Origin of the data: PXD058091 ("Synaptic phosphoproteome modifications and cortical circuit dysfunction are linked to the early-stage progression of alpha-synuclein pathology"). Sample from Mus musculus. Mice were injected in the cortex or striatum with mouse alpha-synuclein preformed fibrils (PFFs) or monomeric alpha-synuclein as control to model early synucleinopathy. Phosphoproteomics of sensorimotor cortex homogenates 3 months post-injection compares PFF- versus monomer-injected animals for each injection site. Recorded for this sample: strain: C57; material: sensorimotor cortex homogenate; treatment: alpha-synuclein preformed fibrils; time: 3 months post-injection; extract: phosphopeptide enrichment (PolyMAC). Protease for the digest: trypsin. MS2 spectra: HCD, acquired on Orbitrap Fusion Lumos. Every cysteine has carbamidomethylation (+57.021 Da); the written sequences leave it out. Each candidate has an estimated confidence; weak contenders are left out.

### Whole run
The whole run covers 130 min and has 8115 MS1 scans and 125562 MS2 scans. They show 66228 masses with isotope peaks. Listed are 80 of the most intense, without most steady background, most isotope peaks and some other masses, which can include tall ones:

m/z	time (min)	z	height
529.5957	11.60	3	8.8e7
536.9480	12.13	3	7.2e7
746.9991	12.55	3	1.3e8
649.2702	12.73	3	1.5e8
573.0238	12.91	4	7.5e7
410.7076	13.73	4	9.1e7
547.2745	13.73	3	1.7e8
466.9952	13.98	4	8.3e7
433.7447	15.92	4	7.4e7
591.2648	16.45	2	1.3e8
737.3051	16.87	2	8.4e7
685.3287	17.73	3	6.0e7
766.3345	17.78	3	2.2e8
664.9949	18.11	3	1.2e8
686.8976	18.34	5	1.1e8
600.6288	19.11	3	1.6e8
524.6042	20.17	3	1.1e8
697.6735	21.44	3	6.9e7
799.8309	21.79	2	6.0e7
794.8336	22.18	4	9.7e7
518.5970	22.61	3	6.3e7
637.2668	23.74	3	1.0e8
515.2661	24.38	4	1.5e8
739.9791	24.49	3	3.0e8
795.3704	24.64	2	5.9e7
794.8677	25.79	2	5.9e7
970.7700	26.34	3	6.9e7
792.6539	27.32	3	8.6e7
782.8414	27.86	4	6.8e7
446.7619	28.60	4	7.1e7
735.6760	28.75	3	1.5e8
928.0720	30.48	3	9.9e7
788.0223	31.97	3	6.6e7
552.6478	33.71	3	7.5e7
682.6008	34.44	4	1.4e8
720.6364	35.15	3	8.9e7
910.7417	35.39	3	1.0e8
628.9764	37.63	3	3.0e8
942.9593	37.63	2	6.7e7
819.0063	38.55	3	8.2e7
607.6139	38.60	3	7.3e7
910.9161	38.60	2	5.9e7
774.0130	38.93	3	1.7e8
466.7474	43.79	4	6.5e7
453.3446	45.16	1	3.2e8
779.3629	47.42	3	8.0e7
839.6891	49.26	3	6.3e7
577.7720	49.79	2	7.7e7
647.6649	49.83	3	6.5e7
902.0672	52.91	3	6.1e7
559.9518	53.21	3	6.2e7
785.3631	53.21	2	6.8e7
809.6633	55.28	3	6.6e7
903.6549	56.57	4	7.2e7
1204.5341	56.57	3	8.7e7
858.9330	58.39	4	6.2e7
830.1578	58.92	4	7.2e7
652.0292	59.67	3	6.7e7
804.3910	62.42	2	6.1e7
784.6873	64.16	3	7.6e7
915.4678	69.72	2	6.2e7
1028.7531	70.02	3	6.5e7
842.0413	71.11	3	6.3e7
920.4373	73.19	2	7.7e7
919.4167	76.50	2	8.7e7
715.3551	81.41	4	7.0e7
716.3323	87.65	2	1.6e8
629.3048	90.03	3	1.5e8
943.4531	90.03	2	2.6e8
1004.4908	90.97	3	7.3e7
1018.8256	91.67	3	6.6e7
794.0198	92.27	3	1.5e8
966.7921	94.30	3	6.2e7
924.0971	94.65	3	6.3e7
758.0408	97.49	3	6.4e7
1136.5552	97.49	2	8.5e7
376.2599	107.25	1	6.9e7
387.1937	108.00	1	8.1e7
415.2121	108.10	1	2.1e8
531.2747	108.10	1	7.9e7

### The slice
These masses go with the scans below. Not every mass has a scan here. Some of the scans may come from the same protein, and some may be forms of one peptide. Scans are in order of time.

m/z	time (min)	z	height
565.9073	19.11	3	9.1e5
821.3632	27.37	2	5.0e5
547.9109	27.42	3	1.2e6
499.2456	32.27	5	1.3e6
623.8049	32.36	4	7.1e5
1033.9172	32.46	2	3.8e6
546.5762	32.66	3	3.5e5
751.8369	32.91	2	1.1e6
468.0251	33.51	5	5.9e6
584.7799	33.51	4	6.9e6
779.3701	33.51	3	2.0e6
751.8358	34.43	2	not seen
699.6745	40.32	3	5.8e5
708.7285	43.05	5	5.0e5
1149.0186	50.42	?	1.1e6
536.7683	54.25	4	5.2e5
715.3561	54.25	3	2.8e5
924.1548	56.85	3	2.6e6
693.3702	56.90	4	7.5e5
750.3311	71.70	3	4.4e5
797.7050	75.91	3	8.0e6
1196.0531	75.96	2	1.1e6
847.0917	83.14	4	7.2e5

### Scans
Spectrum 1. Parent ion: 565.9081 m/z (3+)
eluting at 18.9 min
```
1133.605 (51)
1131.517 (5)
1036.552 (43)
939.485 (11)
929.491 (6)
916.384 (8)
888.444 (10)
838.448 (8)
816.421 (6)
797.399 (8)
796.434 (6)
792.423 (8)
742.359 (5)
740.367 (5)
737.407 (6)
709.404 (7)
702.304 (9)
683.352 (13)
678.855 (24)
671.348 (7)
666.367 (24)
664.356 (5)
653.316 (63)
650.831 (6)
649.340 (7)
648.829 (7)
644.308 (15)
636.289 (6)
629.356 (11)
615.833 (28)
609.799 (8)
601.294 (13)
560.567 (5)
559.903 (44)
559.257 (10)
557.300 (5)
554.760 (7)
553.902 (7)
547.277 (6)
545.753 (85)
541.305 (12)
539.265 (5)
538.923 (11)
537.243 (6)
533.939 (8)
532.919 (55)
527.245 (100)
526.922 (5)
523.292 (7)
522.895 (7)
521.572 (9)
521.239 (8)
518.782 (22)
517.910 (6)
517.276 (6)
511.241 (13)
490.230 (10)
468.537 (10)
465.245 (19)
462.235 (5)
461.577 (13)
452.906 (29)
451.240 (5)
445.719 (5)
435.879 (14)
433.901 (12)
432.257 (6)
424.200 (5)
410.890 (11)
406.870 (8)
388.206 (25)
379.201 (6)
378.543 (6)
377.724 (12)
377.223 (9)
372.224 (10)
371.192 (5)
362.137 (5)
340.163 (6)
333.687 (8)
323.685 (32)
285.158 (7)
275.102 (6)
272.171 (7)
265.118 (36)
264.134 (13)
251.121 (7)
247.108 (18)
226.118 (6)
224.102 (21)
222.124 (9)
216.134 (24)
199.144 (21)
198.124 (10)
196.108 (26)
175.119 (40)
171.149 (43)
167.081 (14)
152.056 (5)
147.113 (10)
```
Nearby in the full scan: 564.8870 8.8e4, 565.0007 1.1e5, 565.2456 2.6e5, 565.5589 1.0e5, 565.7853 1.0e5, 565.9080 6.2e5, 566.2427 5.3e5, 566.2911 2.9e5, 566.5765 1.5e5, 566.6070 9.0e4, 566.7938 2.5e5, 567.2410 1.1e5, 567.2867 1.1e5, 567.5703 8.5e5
Fragment matches:
mz,ion
175.12,y1 +R
323.69,y5 2+
388.21,y6 2+ +E
445.72,y7 2+ +D
511.24,y8 2+ +M
702.30,y11 2+ +SKS[Phospho]
468.54,y11 3+
522.90,y12 3+ +Y
379.20,y6-H2O 2+
545.75,y9-H3PO4 2+
609.80,y10-H3PO4 2+
653.32,y11-H3PO4 2+
275.10,b2-H2O
362.14,b3-H2O
490.23,b4-H2O
265.12,a2
559.90,parent-H2O 3+
Plausible peptides:
  EYSKS[Phospho]MDESRLDR (95%)
Protein: Ras/Rap GTPase-activating protein SynGAP (Syngap1, F6SEU4)

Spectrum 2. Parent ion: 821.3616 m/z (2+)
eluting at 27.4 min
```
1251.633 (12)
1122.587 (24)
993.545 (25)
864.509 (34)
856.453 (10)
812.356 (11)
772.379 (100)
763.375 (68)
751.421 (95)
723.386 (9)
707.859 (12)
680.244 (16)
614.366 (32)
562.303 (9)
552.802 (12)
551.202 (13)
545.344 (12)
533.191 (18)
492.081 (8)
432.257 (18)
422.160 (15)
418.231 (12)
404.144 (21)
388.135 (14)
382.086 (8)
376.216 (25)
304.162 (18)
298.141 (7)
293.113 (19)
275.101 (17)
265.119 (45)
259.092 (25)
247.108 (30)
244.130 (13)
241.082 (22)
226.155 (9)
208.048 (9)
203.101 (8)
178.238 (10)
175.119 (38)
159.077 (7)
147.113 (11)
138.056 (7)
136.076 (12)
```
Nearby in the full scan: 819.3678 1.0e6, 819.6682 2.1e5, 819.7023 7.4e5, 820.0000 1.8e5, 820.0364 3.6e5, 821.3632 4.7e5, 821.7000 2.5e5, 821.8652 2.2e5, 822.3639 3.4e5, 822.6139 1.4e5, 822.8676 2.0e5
Fragment matches:
mz,ion
175.12,y1 +R
304.16,y2 +E
432.26,y3 +K
545.34,y4 +L
293.11,b2 +EY
422.16,b3 +E
551.20,b4 +E
680.24,b5 +E
614.37,y5-H3PO4
751.42,y6-H3PO4
376.22,y6-H3PO4 2+
864.51,y7-H3PO4
993.55,y8-H3PO4
1122.59,y9-H3PO4
1251.63,y10-H3PO4
707.86,y11-H3PO4 2+
275.10,b2-H2O
404.14,b3-H2O
533.19,b4-H2O
265.12,a2
772.38,parent-H3PO4 2+
812.36,parent-H2O 2+
241.08,internal EE-H2O
259.09,internal EE
388.14,internal EEE
136.08,imm. Y
Plausible peptides:
  EYEEEIHS[Phospho]LKER (99%)
Protein: Ras/Rap GTPase-activating protein SynGAP (Syngap1, F6SEU4)

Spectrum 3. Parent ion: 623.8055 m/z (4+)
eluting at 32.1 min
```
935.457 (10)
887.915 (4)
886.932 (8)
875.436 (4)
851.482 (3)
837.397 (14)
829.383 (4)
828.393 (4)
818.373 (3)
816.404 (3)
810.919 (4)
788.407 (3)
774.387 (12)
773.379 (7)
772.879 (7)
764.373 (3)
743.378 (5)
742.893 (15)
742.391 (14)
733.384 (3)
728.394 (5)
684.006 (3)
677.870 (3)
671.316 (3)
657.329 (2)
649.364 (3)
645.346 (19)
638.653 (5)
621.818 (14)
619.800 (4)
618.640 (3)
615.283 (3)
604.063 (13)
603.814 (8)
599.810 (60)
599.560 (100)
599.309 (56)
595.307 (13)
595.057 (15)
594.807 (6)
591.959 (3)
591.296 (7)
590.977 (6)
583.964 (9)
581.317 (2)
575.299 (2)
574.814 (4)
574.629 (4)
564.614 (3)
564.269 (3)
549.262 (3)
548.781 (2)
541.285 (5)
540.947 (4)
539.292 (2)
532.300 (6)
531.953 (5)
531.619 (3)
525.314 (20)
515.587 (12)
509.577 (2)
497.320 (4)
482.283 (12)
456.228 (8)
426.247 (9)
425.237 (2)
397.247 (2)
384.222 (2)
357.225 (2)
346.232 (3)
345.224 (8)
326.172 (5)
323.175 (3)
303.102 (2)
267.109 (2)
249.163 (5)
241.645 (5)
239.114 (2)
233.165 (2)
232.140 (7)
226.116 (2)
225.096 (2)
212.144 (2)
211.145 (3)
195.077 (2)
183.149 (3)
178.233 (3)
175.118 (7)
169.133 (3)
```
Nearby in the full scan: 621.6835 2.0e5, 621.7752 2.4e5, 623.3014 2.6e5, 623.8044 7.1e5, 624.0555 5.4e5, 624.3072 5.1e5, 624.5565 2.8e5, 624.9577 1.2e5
Fragment matches:
mz,ion
175.12,y1 +R
232.14,y2 +G
345.22,y3 +L
482.28,y4 +H
241.65,y4 2+
645.35,y5 +Y
323.18,y5 2+
774.39,y6 +E
456.23,y7 2+ +H
549.26,y9 2+ +GE
772.88,y13 2+
515.59,y13 3+
837.40,y14 2+ +E
886.93,y15 2+ +V
935.46,y16 2+ +P
357.23,b3 +RTV
828.39,y14-H2O 2+
426.25,b4-H3PO4
525.31,b5-H3PO4
532.30,b10-H3PO4 2+
649.36,b12-H3PO4 2+
677.87,b13-H3PO4 2+
742.39,b14-H3PO4 2+
810.92,b15-H3PO4 2+
875.44,b16-H3PO4 2+
599.31,parent-H3PO4 4+
326.17,internal PVE
425.24,internal VPVE
539.29,internal PVEGR
599.56,parent-H3PO4 4+ isotope
599.81,parent-H3PO4 4+ 2nd isotope
742.89,b14-H3PO4 2+ isotope
773.38,y13 2+ isotope
Plausible peptides:
  RTVS[Phospho]VPVEGRPHGEHEYHLGR (90%)
  RT[Phospho]VSVPVEGRPHGEHEYHLGR (5%)
Protein: Ras/Rap GTPase-activating protein SynGAP (Syngap1, F6SEU4)

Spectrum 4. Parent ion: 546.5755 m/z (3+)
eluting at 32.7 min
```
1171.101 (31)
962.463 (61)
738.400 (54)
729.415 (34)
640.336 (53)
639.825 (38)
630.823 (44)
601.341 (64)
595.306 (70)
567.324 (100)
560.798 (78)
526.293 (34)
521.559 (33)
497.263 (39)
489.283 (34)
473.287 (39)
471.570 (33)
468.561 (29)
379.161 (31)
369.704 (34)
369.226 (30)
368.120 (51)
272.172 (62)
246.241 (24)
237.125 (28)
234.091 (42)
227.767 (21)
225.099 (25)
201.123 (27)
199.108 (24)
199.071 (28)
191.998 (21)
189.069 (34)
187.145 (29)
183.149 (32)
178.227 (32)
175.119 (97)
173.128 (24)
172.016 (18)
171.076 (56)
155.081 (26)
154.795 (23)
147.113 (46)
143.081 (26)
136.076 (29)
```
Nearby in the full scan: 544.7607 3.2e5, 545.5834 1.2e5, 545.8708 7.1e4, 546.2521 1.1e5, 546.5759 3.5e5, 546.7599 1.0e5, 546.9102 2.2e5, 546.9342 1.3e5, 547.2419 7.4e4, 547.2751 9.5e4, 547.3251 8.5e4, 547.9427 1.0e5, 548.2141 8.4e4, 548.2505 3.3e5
Fragment matches:
mz,ion
175.12,y1 +R
473.29,y4 +ANL
601.34,y5 +Q
738.40,y6 +H
369.70,y6 2+
526.29,y9 2+ +LAE
560.80,y10-H3PO4 2+
639.83,y12-H3PO4 2+
234.09,a2
368.12,internal SS[Phospho]L
Plausible peptides:
  CTASS[Phospho]LAEHQANLR (85%)
  CTAS[Phospho]SLAEHQANLR (10%)
Protein: Ras/Rap GTPase-activating protein SynGAP (Syngap1, F6SEU4)

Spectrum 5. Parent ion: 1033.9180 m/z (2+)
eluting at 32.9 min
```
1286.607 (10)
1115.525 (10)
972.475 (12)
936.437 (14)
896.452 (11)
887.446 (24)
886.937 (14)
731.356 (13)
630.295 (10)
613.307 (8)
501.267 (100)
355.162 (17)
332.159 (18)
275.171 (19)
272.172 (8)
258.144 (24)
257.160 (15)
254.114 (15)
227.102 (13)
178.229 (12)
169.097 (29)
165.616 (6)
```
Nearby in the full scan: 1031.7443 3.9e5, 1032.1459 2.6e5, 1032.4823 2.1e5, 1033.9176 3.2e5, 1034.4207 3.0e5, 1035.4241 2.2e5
Fragment matches:
mz,ion
275.17,y2 +QK
501.27,y4 +PE
731.36,y6 +TE
257.16,y2-H2O
258.14,y2-NH3
1115.53,y10-H3PO4
254.11,b3-H2O
169.10,internal PA
227.10,internal EP
332.16,internal PAY
355.16,internal PEQ
Plausible peptides:
  SSPAYCTSSS[Phospho]DITEPEQK (25%)
  SSPAYCTSS[Phospho]SDITEPEQK (20%)
  SS[Phospho]PAYCTSSSDITEPEQK (5%)
  SSPAYCTS[Phospho]SSDITEPEQK (5%)
Protein: Ras/Rap GTPase-activating protein SynGAP (Syngap1, F6SEU4), if the peptide is right

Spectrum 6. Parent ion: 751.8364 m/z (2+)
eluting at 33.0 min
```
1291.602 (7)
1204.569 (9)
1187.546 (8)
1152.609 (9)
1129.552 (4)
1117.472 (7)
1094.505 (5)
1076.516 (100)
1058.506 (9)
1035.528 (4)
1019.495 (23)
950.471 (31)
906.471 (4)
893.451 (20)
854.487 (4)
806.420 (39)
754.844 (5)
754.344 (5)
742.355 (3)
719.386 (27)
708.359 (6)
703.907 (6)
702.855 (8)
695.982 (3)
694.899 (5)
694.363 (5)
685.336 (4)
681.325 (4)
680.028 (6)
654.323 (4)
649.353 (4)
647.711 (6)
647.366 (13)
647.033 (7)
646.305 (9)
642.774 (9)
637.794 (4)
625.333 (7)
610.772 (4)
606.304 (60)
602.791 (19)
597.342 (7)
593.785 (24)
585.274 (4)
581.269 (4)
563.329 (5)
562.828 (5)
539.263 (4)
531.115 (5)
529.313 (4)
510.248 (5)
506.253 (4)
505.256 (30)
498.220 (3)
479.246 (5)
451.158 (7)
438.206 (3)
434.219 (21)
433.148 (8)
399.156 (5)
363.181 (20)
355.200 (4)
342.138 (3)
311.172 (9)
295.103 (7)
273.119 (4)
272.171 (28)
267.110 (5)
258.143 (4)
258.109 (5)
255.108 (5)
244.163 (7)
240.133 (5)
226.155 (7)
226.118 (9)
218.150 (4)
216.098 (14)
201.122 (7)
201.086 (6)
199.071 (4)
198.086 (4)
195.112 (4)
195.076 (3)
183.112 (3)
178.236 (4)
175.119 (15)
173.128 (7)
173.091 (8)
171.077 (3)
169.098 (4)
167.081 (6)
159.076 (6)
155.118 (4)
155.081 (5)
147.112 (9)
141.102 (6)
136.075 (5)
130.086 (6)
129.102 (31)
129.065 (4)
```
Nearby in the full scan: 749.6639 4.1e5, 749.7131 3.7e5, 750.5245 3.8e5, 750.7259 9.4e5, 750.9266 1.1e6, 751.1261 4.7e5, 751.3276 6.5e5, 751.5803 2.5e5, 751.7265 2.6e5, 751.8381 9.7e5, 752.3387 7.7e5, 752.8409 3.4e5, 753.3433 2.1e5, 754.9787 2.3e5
Fragment matches:
mz,ion
175.12,y1 +R
363.18,y3 +GM
434.22,y4 +A
505.26,y5 +A
606.30,y6 +T
719.39,y7 +I
806.42,y8 +S
893.45,y9 +S
950.47,y10 +G
1117.47,y11 +S[Phospho]
201.12,b2 +LS
1019.50,y11-H3PO4
510.25,y11-H3PO4 2+
1076.52,y12-H3PO4
1204.57,y13-H3PO4
602.79,y13-H3PO4 2+
642.77,y13-H2O 2+
1291.60,y14-H3PO4
646.31,y14-H3PO4 2+
183.11,b2-H2O
311.17,b3-H2O
173.13,a2
702.86,parent-H3PO4 2+
129.07,internal AG
155.08,internal TA-H2O
173.09,internal TA
198.09,internal SQ-H2O
216.10,internal SQ
255.11,internal SQG-H2O
273.12,internal SQG
Plausible peptides:
  LSQGS[Phospho]GSSITAAGMR (99%)
Protein: Ras/Rap GTPase-activating protein SynGAP (Syngap1, F6SEU4)

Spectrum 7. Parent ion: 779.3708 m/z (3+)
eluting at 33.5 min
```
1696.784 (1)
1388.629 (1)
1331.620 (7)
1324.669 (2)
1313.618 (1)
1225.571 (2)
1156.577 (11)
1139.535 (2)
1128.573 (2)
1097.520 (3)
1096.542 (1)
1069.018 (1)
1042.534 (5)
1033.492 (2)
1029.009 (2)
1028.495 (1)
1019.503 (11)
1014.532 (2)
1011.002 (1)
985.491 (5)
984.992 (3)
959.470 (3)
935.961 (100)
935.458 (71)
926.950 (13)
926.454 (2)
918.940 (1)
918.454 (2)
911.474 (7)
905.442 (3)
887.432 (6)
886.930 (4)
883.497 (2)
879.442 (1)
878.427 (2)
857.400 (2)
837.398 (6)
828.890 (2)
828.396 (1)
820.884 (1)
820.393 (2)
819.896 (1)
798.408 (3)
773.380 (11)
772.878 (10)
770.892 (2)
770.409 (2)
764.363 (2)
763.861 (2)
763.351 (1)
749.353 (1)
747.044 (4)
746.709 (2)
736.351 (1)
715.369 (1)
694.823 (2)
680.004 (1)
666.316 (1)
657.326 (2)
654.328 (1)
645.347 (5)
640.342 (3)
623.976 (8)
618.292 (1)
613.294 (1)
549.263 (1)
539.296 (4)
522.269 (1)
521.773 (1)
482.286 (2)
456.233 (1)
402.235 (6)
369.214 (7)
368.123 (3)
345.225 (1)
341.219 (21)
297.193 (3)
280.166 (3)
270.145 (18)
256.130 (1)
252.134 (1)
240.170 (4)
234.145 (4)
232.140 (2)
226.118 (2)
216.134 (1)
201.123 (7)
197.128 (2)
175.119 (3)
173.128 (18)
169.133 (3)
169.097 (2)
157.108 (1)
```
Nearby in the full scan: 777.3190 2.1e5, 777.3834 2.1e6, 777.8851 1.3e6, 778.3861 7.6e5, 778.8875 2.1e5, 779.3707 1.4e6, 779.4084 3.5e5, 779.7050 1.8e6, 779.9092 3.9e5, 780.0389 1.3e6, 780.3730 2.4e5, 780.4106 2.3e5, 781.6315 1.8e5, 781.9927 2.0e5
Compared with scan 3, the neutral mass is about 156.10 Da lighter. Shared peaks include scan 3's y4, y5, y7 2+, y9 2+, y13 2+, y14 2+, y15 2+ and y16 2+. Shifted by that mass: that scan's b3 to 201.12 (b2 here).
Fragment matches:
mz,ion
175.12,y1 +R
232.14,y2 +G
345.23,y3 +L
482.29,y4 +H
645.35,y5 +Y
456.23,y7 2+ +HE
1097.52,y9 +GE
549.26,y9 2+
1331.62,y11 +PH
666.32,y11 2+
772.88,y13 2+ +GR
837.40,y14 2+ +E
886.93,y15 2+ +V
935.46,y16 2+ +P
984.99,y17 2+ +V
201.12,b2 +TV
368.12,b3 +S[Phospho]
157.11,y1-H2O
1313.62,y11-H2O
764.36,y13-NH3 2+
828.40,y14-H2O 2+
828.89,y14-NH3 2+
878.43,y15-NH3 2+
926.45,y16-H2O 2+
926.95,y16-NH3 2+
1019.50,y18-H3PO4 2+
270.15,b3-H3PO4
369.21,b4-H3PO4
173.13,a2
746.71,parent-H3PO4 3+
169.13,internal VP-CO
197.13,internal VP
539.30,internal PVEGR
747.04,parent-H3PO4 3+ isotope
773.38,y13 2+ isotope
887.43,y15 2+ isotope
935.96,y16 2+ isotope
985.49,y17 2+ isotope
Plausible peptides:
  TVS[Phospho]VPVEGRPHGEHEYHLGR (99%)
Protein: Ras/Rap GTPase-activating protein SynGAP (Syngap1, F6SEU4)
Further peaks fit a co-eluting peptide: RPISADSAIMNPASK, charge 2, m/z 779.41; its peaks: y2 234.15, y4 402.24, b6 640.34, b8 798.41, y10 1033.49, b10 1042.53, b11 1156.58, b13 1324.67

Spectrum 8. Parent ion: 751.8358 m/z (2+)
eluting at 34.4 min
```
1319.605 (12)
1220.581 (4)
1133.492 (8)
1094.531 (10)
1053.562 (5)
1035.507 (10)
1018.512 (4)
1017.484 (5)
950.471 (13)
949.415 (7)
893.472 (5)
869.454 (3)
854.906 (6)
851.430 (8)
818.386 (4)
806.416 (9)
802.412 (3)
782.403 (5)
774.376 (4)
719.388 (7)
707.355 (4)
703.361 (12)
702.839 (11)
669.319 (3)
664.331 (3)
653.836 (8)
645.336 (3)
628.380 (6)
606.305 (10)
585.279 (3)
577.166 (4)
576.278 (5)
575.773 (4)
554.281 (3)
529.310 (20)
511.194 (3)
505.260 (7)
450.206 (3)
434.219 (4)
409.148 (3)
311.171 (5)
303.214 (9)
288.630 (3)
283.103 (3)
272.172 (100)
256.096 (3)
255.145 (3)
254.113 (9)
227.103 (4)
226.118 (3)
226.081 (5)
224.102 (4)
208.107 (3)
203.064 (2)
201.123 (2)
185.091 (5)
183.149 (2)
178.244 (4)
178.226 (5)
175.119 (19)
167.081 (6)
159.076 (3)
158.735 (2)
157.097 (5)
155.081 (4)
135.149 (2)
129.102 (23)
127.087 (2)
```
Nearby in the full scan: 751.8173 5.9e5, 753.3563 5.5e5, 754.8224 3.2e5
Same precursor as scan 6. A modification may sit on another residue here, which would move the fragments between the two sites. The peaks in common include that scan's y1, y4, y5, y6, y7, y8 and y10.
Fragment matches:
mz,ion
175.12,y1 +R
434.22,y4 +AGM
505.26,y5 +A
606.31,y6 +T
719.39,y7 +I
806.42,y8 +S
950.47,y10 +GS
1094.53,y12 +GS
409.15,b3 +LS[Phospho]Q
311.17,b3-H3PO4
702.84,parent-H3PO4 2+
Plausible peptides:
  LS[Phospho]QGSGSSITAAGMR (95%)
  LSQGS[Phospho]GSSITAAGMR (5%)
Protein: Ras/Rap GTPase-activating protein SynGAP (Syngap1, F6SEU4)

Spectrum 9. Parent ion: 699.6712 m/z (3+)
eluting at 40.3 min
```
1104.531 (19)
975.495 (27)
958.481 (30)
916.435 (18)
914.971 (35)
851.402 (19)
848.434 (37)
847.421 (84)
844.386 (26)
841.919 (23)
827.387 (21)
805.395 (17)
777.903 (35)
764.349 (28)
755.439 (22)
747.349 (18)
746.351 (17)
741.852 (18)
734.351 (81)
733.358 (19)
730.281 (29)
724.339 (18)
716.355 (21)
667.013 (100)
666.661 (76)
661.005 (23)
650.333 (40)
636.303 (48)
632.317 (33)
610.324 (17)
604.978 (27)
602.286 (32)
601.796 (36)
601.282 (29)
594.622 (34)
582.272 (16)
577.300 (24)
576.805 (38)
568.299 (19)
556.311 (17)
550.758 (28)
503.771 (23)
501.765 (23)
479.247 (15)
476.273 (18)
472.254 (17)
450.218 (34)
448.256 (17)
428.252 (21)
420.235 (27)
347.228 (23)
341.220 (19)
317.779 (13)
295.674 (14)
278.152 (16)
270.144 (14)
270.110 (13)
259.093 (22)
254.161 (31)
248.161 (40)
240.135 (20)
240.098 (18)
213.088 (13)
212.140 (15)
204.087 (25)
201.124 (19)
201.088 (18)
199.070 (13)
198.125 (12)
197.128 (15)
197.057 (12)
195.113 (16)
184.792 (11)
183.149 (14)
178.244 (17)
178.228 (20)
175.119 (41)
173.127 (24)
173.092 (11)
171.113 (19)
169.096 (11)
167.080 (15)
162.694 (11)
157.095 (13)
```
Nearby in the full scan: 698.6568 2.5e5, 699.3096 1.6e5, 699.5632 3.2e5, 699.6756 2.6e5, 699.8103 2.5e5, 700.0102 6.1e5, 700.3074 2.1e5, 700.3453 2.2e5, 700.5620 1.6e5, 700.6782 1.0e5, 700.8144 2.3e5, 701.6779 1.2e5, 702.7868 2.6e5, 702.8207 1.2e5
Fragment matches:
mz,ion
248.16,y2 +TK
347.23,y3 +V
476.27,y4 +E
734.35,y6 +EE
975.50,y8 +QI
1104.53,y9 +E
171.11,b2 +GL
428.25,b4 +KE
556.31,b5 +Q
755.44,b7 +KA
716.36,y6-H2O
958.48,y8-NH3
479.25,y8-H2O 2+
914.97,y16-H3PO4 2+
270.14,b5-NH3 2+
448.26,b9-H3PO4 2+
576.81,b11-H3PO4 2+
916.44,b16-H2O 2+
667.01,parent-H3PO4 3+
Plausible peptides:
  GLKEQKAS[Phospho]AEQIEEEVTK (90%)
Protein: Histidine--tRNA ligase, cytoplasmic (Hars1, Q61035)

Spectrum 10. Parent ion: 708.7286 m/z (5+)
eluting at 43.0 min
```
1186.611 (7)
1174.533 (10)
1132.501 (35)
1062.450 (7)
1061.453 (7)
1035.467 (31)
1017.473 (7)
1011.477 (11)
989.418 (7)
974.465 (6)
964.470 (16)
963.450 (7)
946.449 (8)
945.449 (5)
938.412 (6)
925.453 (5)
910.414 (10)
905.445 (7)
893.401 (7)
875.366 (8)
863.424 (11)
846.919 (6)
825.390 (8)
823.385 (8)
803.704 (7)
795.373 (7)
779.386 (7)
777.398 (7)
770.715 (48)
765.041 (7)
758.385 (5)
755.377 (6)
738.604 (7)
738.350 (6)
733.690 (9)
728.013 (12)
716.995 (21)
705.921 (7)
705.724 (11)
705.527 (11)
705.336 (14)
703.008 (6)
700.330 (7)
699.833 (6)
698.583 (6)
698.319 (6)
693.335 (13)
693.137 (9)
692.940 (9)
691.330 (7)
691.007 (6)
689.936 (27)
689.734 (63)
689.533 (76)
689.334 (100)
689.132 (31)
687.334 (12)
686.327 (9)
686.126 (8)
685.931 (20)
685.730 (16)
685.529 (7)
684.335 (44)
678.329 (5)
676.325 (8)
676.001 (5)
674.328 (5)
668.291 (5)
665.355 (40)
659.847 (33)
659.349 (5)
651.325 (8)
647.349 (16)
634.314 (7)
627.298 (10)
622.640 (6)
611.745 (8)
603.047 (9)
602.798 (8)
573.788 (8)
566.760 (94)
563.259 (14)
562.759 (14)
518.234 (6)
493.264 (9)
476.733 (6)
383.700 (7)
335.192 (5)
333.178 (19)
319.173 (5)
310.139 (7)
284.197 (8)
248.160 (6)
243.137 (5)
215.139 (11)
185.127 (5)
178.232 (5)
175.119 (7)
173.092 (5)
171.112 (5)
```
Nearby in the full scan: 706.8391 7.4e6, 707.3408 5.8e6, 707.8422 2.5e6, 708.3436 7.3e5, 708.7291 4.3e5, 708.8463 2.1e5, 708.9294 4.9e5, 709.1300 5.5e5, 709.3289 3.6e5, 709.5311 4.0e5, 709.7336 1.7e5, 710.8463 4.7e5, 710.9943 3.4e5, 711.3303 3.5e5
Fragment matches:
mz,ion
248.16,y2 +TK
335.19,y3 +S
493.26,y5 +SA
823.39,y8 +NTD
938.41,y9 +D
1035.47,y10 +P
518.23,y10 2+
1132.50,y11 +P
566.76,y11 2+
611.75,b11 2+
668.29,b12 2+ +L
1017.47,b18 2+
717.00,b19 3+ +D
691.33,y7-H2O
687.33,y13-H2O 2+
665.36,b6-H3PO4
333.18,b6-H3PO4 2+
383.70,b7-H3PO4 2+
476.73,b9-H3PO4 2+
562.76,b11-H3PO4 2+
689.13,parent-H3PO4 5+
310.14,internal PPD
563.26,b11-H3PO4 2+ isotope
689.33,parent-H3PO4 5+ isotope
689.53,parent-H3PO4 5+ 2nd isotope
689.73,parent-H3PO4 5+ 3rd isotope
Plausible peptides:
  RERPGS[Phospho]TGEGDLVSLRENDMKPPDNTDSASTK (85%)
  RERPGST[Phospho]GEGDLVSLRENDMKPPDNTDSASTK (5%)
Protein: G protein-regulated inducer of neurite outgrowth 1 (Gprin1, Q3UNH4)

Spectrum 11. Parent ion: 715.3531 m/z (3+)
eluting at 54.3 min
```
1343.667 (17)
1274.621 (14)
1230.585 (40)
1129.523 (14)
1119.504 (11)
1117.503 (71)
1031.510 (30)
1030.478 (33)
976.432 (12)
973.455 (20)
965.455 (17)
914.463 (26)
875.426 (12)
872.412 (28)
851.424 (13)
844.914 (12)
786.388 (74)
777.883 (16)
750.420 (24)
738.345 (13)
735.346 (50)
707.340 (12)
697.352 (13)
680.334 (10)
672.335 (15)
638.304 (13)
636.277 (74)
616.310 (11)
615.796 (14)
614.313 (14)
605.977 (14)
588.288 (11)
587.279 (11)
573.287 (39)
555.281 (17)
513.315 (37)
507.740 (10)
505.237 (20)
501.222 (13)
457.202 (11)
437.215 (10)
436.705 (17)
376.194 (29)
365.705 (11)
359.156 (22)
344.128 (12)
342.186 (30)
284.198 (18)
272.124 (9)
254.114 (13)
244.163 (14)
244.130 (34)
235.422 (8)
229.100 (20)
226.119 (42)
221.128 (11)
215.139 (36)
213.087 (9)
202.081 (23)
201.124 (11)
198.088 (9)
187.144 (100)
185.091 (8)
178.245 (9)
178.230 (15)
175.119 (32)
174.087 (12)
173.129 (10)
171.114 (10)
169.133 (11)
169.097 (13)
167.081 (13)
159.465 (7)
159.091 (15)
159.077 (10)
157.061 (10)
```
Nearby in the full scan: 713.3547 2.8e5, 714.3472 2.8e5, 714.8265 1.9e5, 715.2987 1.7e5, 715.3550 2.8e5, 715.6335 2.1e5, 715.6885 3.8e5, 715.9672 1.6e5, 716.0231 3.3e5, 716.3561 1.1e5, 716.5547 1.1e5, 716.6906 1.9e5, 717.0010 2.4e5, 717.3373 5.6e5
Fragment matches:
mz,ion
175.12,y1 +R
376.19,y4 +GSG
505.24,y5 +E
636.28,y6 +M
735.35,y7 +V
872.41,y8 +H
436.71,y8 2+
973.46,y9 +T
1030.48,y10 +G
1117.50,y11 +S
1230.59,y12 +L
615.80,y12 2+
1343.67,y13 +L
672.34,y13 2+
786.39,y15 2+ +PM
965.46,y18 2+ +DKD
215.14,b2 +TL
573.29,b5 +DKD
914.46,b8 +PML
777.88,y15-NH3 2+
555.28,b5-H2O
187.14,a2
159.08,internal GT
173.13,internal LS-CO
185.09,internal DP-CO
201.12,internal LS
202.08,internal GSG
213.09,internal DP
229.10,internal PM
244.13,internal DK
342.19,internal PML
344.13,internal DPM
359.16,internal DKD
Plausible peptides:
  TLDKDPMLLSGTHVMEGSGR (99%)
Protein: Plasma membrane calcium-transporting ATPase 4 (Atp2b4, Q6Q477)

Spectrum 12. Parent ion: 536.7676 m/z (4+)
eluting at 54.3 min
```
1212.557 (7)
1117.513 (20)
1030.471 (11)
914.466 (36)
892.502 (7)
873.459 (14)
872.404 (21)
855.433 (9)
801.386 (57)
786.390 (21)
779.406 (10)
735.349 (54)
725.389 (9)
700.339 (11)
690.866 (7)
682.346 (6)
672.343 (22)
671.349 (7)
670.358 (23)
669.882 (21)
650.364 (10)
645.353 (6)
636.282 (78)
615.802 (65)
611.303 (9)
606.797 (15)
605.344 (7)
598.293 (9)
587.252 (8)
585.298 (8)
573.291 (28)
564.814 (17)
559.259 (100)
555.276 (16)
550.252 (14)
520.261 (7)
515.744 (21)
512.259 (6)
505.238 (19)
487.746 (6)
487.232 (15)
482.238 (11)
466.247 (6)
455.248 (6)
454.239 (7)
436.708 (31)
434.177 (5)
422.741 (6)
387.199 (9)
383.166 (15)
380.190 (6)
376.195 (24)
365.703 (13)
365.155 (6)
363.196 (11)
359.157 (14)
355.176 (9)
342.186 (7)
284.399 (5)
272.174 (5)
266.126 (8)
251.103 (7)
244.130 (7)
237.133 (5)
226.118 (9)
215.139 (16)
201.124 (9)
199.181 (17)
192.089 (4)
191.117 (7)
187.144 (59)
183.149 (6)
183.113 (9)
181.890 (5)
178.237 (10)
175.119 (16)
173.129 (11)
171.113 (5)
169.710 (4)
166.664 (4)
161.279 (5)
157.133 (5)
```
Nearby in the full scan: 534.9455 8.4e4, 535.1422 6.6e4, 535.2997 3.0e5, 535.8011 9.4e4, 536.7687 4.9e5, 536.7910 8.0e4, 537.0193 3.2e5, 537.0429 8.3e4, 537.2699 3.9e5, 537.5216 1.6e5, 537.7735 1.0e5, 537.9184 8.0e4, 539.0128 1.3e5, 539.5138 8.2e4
The same neutral mass as scan 11, in a different charge state and at about the same time. The peaks in common include that scan's y7, y8, y8 2+, y10, y11, y12 2+, y13 2+ and y15 2+.
Fragment matches:
mz,ion
175.12,y1 +R
376.20,y4 +GSG
505.24,y5 +E
636.28,y6 +M
735.35,y7 +V
872.40,y8 +H
436.71,y8 2+
487.23,y9 2+ +T
1030.47,y10 +G
515.74,y10 2+
1117.51,y11 +S
559.26,y11 2+
615.80,y12 2+ +L
672.34,y13 2+ +L
786.39,y15 2+ +PM
215.14,b2 +TL
573.29,b5 +DKD
801.39,b7 +PM
914.47,b8 +L
550.25,y11-H2O 2+
606.80,y12-H2O 2+
555.28,b5-H2O
187.14,a2
173.13,internal LS-CO
183.11,internal LS-H2O
201.12,internal LS
244.13,internal DK
342.19,internal PML
359.16,internal DKD
383.17,internal SGTH
Plausible peptides:
  TLDKDPMLLSGTHVMEGSGR (99%)
Protein: Plasma membrane calcium-transporting ATPase 4 (Atp2b4, Q6Q477)

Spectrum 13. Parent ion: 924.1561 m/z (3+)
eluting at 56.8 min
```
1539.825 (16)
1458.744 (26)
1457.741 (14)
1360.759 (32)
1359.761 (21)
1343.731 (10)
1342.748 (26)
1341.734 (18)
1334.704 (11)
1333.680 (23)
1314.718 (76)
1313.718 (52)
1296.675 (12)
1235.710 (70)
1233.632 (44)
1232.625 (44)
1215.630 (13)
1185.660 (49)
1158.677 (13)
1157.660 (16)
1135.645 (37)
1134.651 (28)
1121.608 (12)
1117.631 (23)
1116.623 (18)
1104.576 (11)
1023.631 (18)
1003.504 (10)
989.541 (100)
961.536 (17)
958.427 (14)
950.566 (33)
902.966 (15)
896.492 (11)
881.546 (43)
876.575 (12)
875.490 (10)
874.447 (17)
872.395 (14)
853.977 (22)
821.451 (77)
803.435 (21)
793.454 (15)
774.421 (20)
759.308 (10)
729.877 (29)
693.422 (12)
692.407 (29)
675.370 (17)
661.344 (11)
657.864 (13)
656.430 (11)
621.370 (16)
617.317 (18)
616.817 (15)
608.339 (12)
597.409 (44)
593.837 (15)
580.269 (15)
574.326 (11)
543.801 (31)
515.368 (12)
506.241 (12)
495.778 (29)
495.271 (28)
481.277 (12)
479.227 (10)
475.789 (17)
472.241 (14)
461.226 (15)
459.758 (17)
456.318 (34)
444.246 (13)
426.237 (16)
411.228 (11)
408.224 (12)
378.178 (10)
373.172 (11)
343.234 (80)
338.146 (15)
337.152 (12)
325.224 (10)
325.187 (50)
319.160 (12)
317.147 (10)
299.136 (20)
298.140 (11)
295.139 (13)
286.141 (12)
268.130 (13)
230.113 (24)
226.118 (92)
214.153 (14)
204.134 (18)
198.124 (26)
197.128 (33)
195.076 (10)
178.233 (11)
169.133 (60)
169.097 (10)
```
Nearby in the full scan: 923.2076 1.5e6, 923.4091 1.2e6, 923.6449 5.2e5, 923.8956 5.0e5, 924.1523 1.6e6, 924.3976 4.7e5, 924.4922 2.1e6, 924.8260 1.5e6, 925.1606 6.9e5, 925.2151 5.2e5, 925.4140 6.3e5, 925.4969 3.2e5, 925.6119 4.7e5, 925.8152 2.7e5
Fragment matches:
mz,ion
343.23,y3 +PVK
456.32,y4 +L
656.43,y6 +TV
881.55,y8 +PQ
1232.63,y11 +PSS[Phospho]
616.82,y11 2+
1457.74,y13 +PQ
621.37,b5
692.41,b6 +A
821.45,b7 +E
411.23,b7 2+
459.76,b8 2+ +P
989.54,b9 +A
495.27,b9 2+
543.80,b10 2+ +P
1185.66,b11 +V
1313.72,b12 +Q
325.22,y3-H2O
950.57,y9-H3PO4
475.79,y9-H3PO4 2+
1134.65,y11-H3PO4
1359.76,y13-H3PO4
169.13,b3-H2O 2+
803.44,b7-H2O
793.45,a7
1157.66,a11
298.14,internal AEP
325.19,internal PVQ
338.15,internal EHA
426.24,internal PQTV
617.32,y11 2+ isotope
1135.65,y11-H3PO4 isotope
1233.63,y11 isotope
1314.72,b12 isotope
1360.76,y13-H3PO4 isotope
Plausible peptides:
  KLLEHAEPAPVQPQPSS[Phospho]PQTVLPVK (98%)
Protein: Ubiquitin-protein ligase E3B (Ube3b, Q9ES34)

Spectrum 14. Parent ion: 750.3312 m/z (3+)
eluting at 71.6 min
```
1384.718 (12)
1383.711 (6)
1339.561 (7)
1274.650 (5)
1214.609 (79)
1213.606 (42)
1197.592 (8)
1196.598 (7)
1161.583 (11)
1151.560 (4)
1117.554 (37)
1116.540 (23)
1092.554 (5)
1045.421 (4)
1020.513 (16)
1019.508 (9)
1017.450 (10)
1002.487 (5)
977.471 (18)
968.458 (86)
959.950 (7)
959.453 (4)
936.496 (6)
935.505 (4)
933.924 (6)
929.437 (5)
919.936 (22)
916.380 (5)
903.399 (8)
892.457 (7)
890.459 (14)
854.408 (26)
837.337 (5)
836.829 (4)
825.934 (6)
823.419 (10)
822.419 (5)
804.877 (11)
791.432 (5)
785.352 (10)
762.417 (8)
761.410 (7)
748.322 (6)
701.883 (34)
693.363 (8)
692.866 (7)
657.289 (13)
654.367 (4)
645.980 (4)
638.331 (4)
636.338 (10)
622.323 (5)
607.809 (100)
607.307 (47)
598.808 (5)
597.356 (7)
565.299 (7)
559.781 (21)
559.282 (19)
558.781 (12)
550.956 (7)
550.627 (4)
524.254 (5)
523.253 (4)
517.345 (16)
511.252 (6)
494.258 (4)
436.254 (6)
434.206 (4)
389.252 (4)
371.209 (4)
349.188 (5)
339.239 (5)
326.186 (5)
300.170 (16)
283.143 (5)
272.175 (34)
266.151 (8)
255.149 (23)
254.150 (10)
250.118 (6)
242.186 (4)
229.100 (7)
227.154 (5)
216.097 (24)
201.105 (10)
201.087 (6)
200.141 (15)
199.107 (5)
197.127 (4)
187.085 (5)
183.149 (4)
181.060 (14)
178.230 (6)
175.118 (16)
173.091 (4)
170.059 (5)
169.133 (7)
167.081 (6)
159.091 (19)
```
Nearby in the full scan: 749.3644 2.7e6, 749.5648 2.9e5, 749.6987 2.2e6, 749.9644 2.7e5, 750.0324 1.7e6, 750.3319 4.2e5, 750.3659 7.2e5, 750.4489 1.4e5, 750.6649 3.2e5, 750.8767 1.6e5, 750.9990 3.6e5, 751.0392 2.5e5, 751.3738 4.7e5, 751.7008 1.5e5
Fragment matches:
mz,ion
175.12,y1 +R
657.29,y5
785.35,y6 +Q
916.38,y7 +M
1045.42,y8 +E
903.40,y15 2+
1017.45,y17 2+ +PM
216.10,b2 +SQ
1339.56,y12-H3PO4
748.32,y13-H3PO4 2+
804.88,y14-H3PO4 2+
854.41,y15-H3PO4 2+
919.94,y16-H3PO4 2+
968.46,y17-H3PO4 2+
638.33,b6-H2O
597.36,internal PMVLR
Plausible peptides:
  SQPMVLRGPS[Phospho]AEMQGYMMR (99%)
Protein: Ras/Rap GTPase-activating protein SynGAP (Syngap1, F6SEU4)

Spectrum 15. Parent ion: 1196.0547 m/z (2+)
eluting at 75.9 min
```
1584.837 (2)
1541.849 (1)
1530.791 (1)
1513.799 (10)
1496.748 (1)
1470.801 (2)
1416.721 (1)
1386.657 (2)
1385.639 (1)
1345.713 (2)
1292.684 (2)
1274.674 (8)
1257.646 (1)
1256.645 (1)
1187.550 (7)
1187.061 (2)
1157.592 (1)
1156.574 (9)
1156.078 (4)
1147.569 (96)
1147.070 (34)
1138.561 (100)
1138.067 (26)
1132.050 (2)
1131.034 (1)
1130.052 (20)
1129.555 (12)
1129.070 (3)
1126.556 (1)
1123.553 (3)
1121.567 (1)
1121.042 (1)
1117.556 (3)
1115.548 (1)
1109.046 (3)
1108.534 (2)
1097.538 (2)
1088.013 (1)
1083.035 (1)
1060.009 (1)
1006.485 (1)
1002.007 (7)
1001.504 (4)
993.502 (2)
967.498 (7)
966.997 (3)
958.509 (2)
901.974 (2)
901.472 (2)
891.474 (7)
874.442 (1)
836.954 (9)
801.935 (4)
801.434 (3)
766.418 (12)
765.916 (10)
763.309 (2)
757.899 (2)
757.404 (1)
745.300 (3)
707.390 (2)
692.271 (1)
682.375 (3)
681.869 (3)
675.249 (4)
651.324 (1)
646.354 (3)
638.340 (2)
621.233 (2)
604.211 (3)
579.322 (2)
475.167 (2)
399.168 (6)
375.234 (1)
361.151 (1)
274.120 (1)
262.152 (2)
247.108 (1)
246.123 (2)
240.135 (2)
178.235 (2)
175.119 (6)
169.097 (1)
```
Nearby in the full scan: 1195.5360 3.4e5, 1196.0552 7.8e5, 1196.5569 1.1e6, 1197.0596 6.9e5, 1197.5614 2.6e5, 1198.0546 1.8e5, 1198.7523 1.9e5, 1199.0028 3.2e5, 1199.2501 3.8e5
Fragment matches:
mz,ion
175.12,y1 +R
262.15,y2 +S
375.23,y3 +L
579.32,y5 +GF
707.39,y6 +Q
891.47,y8 +PS
646.35,y11 2+ +PFR
681.87,y12 2+ +A
765.92,y14 2+ +PA
801.43,y15 2+ +A
836.95,y16 2+ +A
901.47,y17 2+ +E
967.00,y18 2+ +M
874.44,y8-NH3
1274.67,y11-NH3
1345.71,y12-NH3
1416.72,y13-NH3
1513.80,y14-NH3
757.40,y14-NH3 2+
1584.84,y15-NH3
1001.50,y19-H3PO4 2+
1083.04,y20-H3PO4 2+
274.12,b2-H2O
361.15,b3-H3PO4
621.23,b5-H3PO4
692.27,b6-H3PO4
763.31,b7-H3PO4
1060.01,b20-H3PO4 2+
1147.07,parent-H3PO4 2+
1187.06,parent-H2O 2+
1187.55,parent-NH3 2+
240.14,internal AAP
682.38,y12 2+ isotope
757.90,y14-NH3 2+ isotope
766.42,y14 2+ isotope
801.94,y15 2+ isotope
901.97,y17 2+ isotope
967.50,y18 2+ isotope
1002.01,y19-H3PO4 2+ isotope
Plausible peptides:
  QYS[Phospho]MEAAPAAPFRPSQGFLSR (99%)
Protein: Ras/Rap GTPase-activating protein SynGAP (Syngap1, F6SEU4)

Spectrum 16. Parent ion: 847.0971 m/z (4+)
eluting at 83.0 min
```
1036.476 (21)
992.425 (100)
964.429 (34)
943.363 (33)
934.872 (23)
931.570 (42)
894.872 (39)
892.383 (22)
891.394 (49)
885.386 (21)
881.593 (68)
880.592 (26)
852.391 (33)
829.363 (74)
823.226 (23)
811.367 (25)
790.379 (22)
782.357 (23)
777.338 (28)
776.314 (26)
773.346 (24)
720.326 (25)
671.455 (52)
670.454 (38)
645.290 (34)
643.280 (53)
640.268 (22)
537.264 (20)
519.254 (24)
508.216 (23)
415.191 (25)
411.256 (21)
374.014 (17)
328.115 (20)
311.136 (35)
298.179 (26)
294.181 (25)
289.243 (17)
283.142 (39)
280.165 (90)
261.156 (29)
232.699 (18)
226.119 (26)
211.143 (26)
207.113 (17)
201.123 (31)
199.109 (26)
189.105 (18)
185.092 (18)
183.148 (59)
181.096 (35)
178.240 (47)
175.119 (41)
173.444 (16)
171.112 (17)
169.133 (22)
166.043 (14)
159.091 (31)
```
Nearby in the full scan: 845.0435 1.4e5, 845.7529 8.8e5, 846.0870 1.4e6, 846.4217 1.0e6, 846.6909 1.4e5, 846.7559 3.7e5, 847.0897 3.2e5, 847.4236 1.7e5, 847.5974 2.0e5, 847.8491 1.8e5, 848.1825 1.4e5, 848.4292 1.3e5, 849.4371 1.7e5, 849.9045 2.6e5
Fragment matches:
mz,ion
261.16,y3 +GGK
519.25,y7
720.33,y10 +GGS
777.34,y11 +G
891.39,y13 +GG
643.28,b5
829.36,b6 +W
415.19,b6 2+
992.43,b7 +Y
645.29,y9-H2O
943.36,y25-H2O 2+
811.37,b6-H2O
964.43,a7
159.09,imm. W
Plausible peptides:
  HFTEQWYPVT[Phospho]LPTGS[Phospho]GGSGGMGSGGGGGSGGGSGGK (10%)
  HFTEQWYPVT[Phospho]LPTGSGGS[Phospho]GGMGSGGGGGSGGGSGGK (10%)
  HFTEQWYPVTLPTGS[Phospho]GGS[Phospho]GGMGSGGGGGSGGGSGGK (5%)
  HFTEQWYPVT[Phospho]LPT[Phospho]GSGGSGGMGSGGGGGSGGGSGGK (5%)
Protein: Ras/Rap GTPase-activating protein SynGAP (Syngap1, F6SEU4), if the peptide is right

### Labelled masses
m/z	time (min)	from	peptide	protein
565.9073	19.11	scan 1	EYSKS[Phospho]MDESRLDR	Syngap1
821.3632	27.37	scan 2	EYEEEIHS[Phospho]LKER	Syngap1
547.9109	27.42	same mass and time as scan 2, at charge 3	EYEEEIHS[Phospho]LKER	Syngap1
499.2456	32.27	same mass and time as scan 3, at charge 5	RTVS[Phospho]VPVEGRPHGEHEYHLGR (site uncertain)	Syngap1
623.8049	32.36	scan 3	RTVS[Phospho]VPVEGRPHGEHEYHLGR (site uncertain)	Syngap1
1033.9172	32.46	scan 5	SSPAYCTSSS[Phospho]DITEPEQK (only a guess)	Syngap1, if the peptide is right
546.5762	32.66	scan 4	CTASS[Phospho]LAEHQANLR (site uncertain)	Syngap1
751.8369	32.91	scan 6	LSQGS[Phospho]GSSITAAGMR	Syngap1
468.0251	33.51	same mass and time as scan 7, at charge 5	TVS[Phospho]VPVEGRPHGEHEYHLGR	Syngap1
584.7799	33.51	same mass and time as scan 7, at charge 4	TVS[Phospho]VPVEGRPHGEHEYHLGR	Syngap1
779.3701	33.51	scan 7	TVS[Phospho]VPVEGRPHGEHEYHLGR	Syngap1
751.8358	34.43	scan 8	LS[Phospho]QGSGSSITAAGMR (site uncertain)	Syngap1
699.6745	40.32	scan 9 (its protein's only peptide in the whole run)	GLKEQKAS[Phospho]AEQIEEEVTK	Hars1 (rests on one peptide)
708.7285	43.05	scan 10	RERPGS[Phospho]TGEGDLVSLRENDMKPPDNTDSASTK (site uncertain)	Gprin1
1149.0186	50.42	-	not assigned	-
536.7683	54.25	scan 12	TLDKDPMLLSGTHVMEGSGR	Atp2b4
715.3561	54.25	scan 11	TLDKDPMLLSGTHVMEGSGR	Atp2b4
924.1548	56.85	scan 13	KLLEHAEPAPVQPQPSS[Phospho]PQTVLPVK	Ube3b
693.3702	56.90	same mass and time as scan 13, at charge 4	KLLEHAEPAPVQPQPSS[Phospho]PQTVLPVK	Ube3b
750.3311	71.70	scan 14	SQPMVLRGPS[Phospho]AEMQGYMMR	Syngap1
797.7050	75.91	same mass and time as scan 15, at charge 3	QYS[Phospho]MEAAPAAPFRPSQGFLSR	Syngap1
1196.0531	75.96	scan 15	QYS[Phospho]MEAAPAAPFRPSQGFLSR	Syngap1
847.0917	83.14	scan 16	HFTEQWYPVT[Phospho]LPTGS[Phospho]GGSGGMGSGGGGGSGGGSGGK (only a guess)	Syngap1, if the peptide is right

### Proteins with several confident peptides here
- Scans 1, 2, 3, 4, 6, 7, 8, 14 and 15: 8 peptides of Ras/Rap GTPase-activating protein SynGAP (Syngap1, F6SEU4). These scans cover residues 84-104, 115-135, 531-544, 743-761, 891-905, 1179-1191 and 1194-1205 of its 1340 residues. Scans 5 and 16 may belong here too.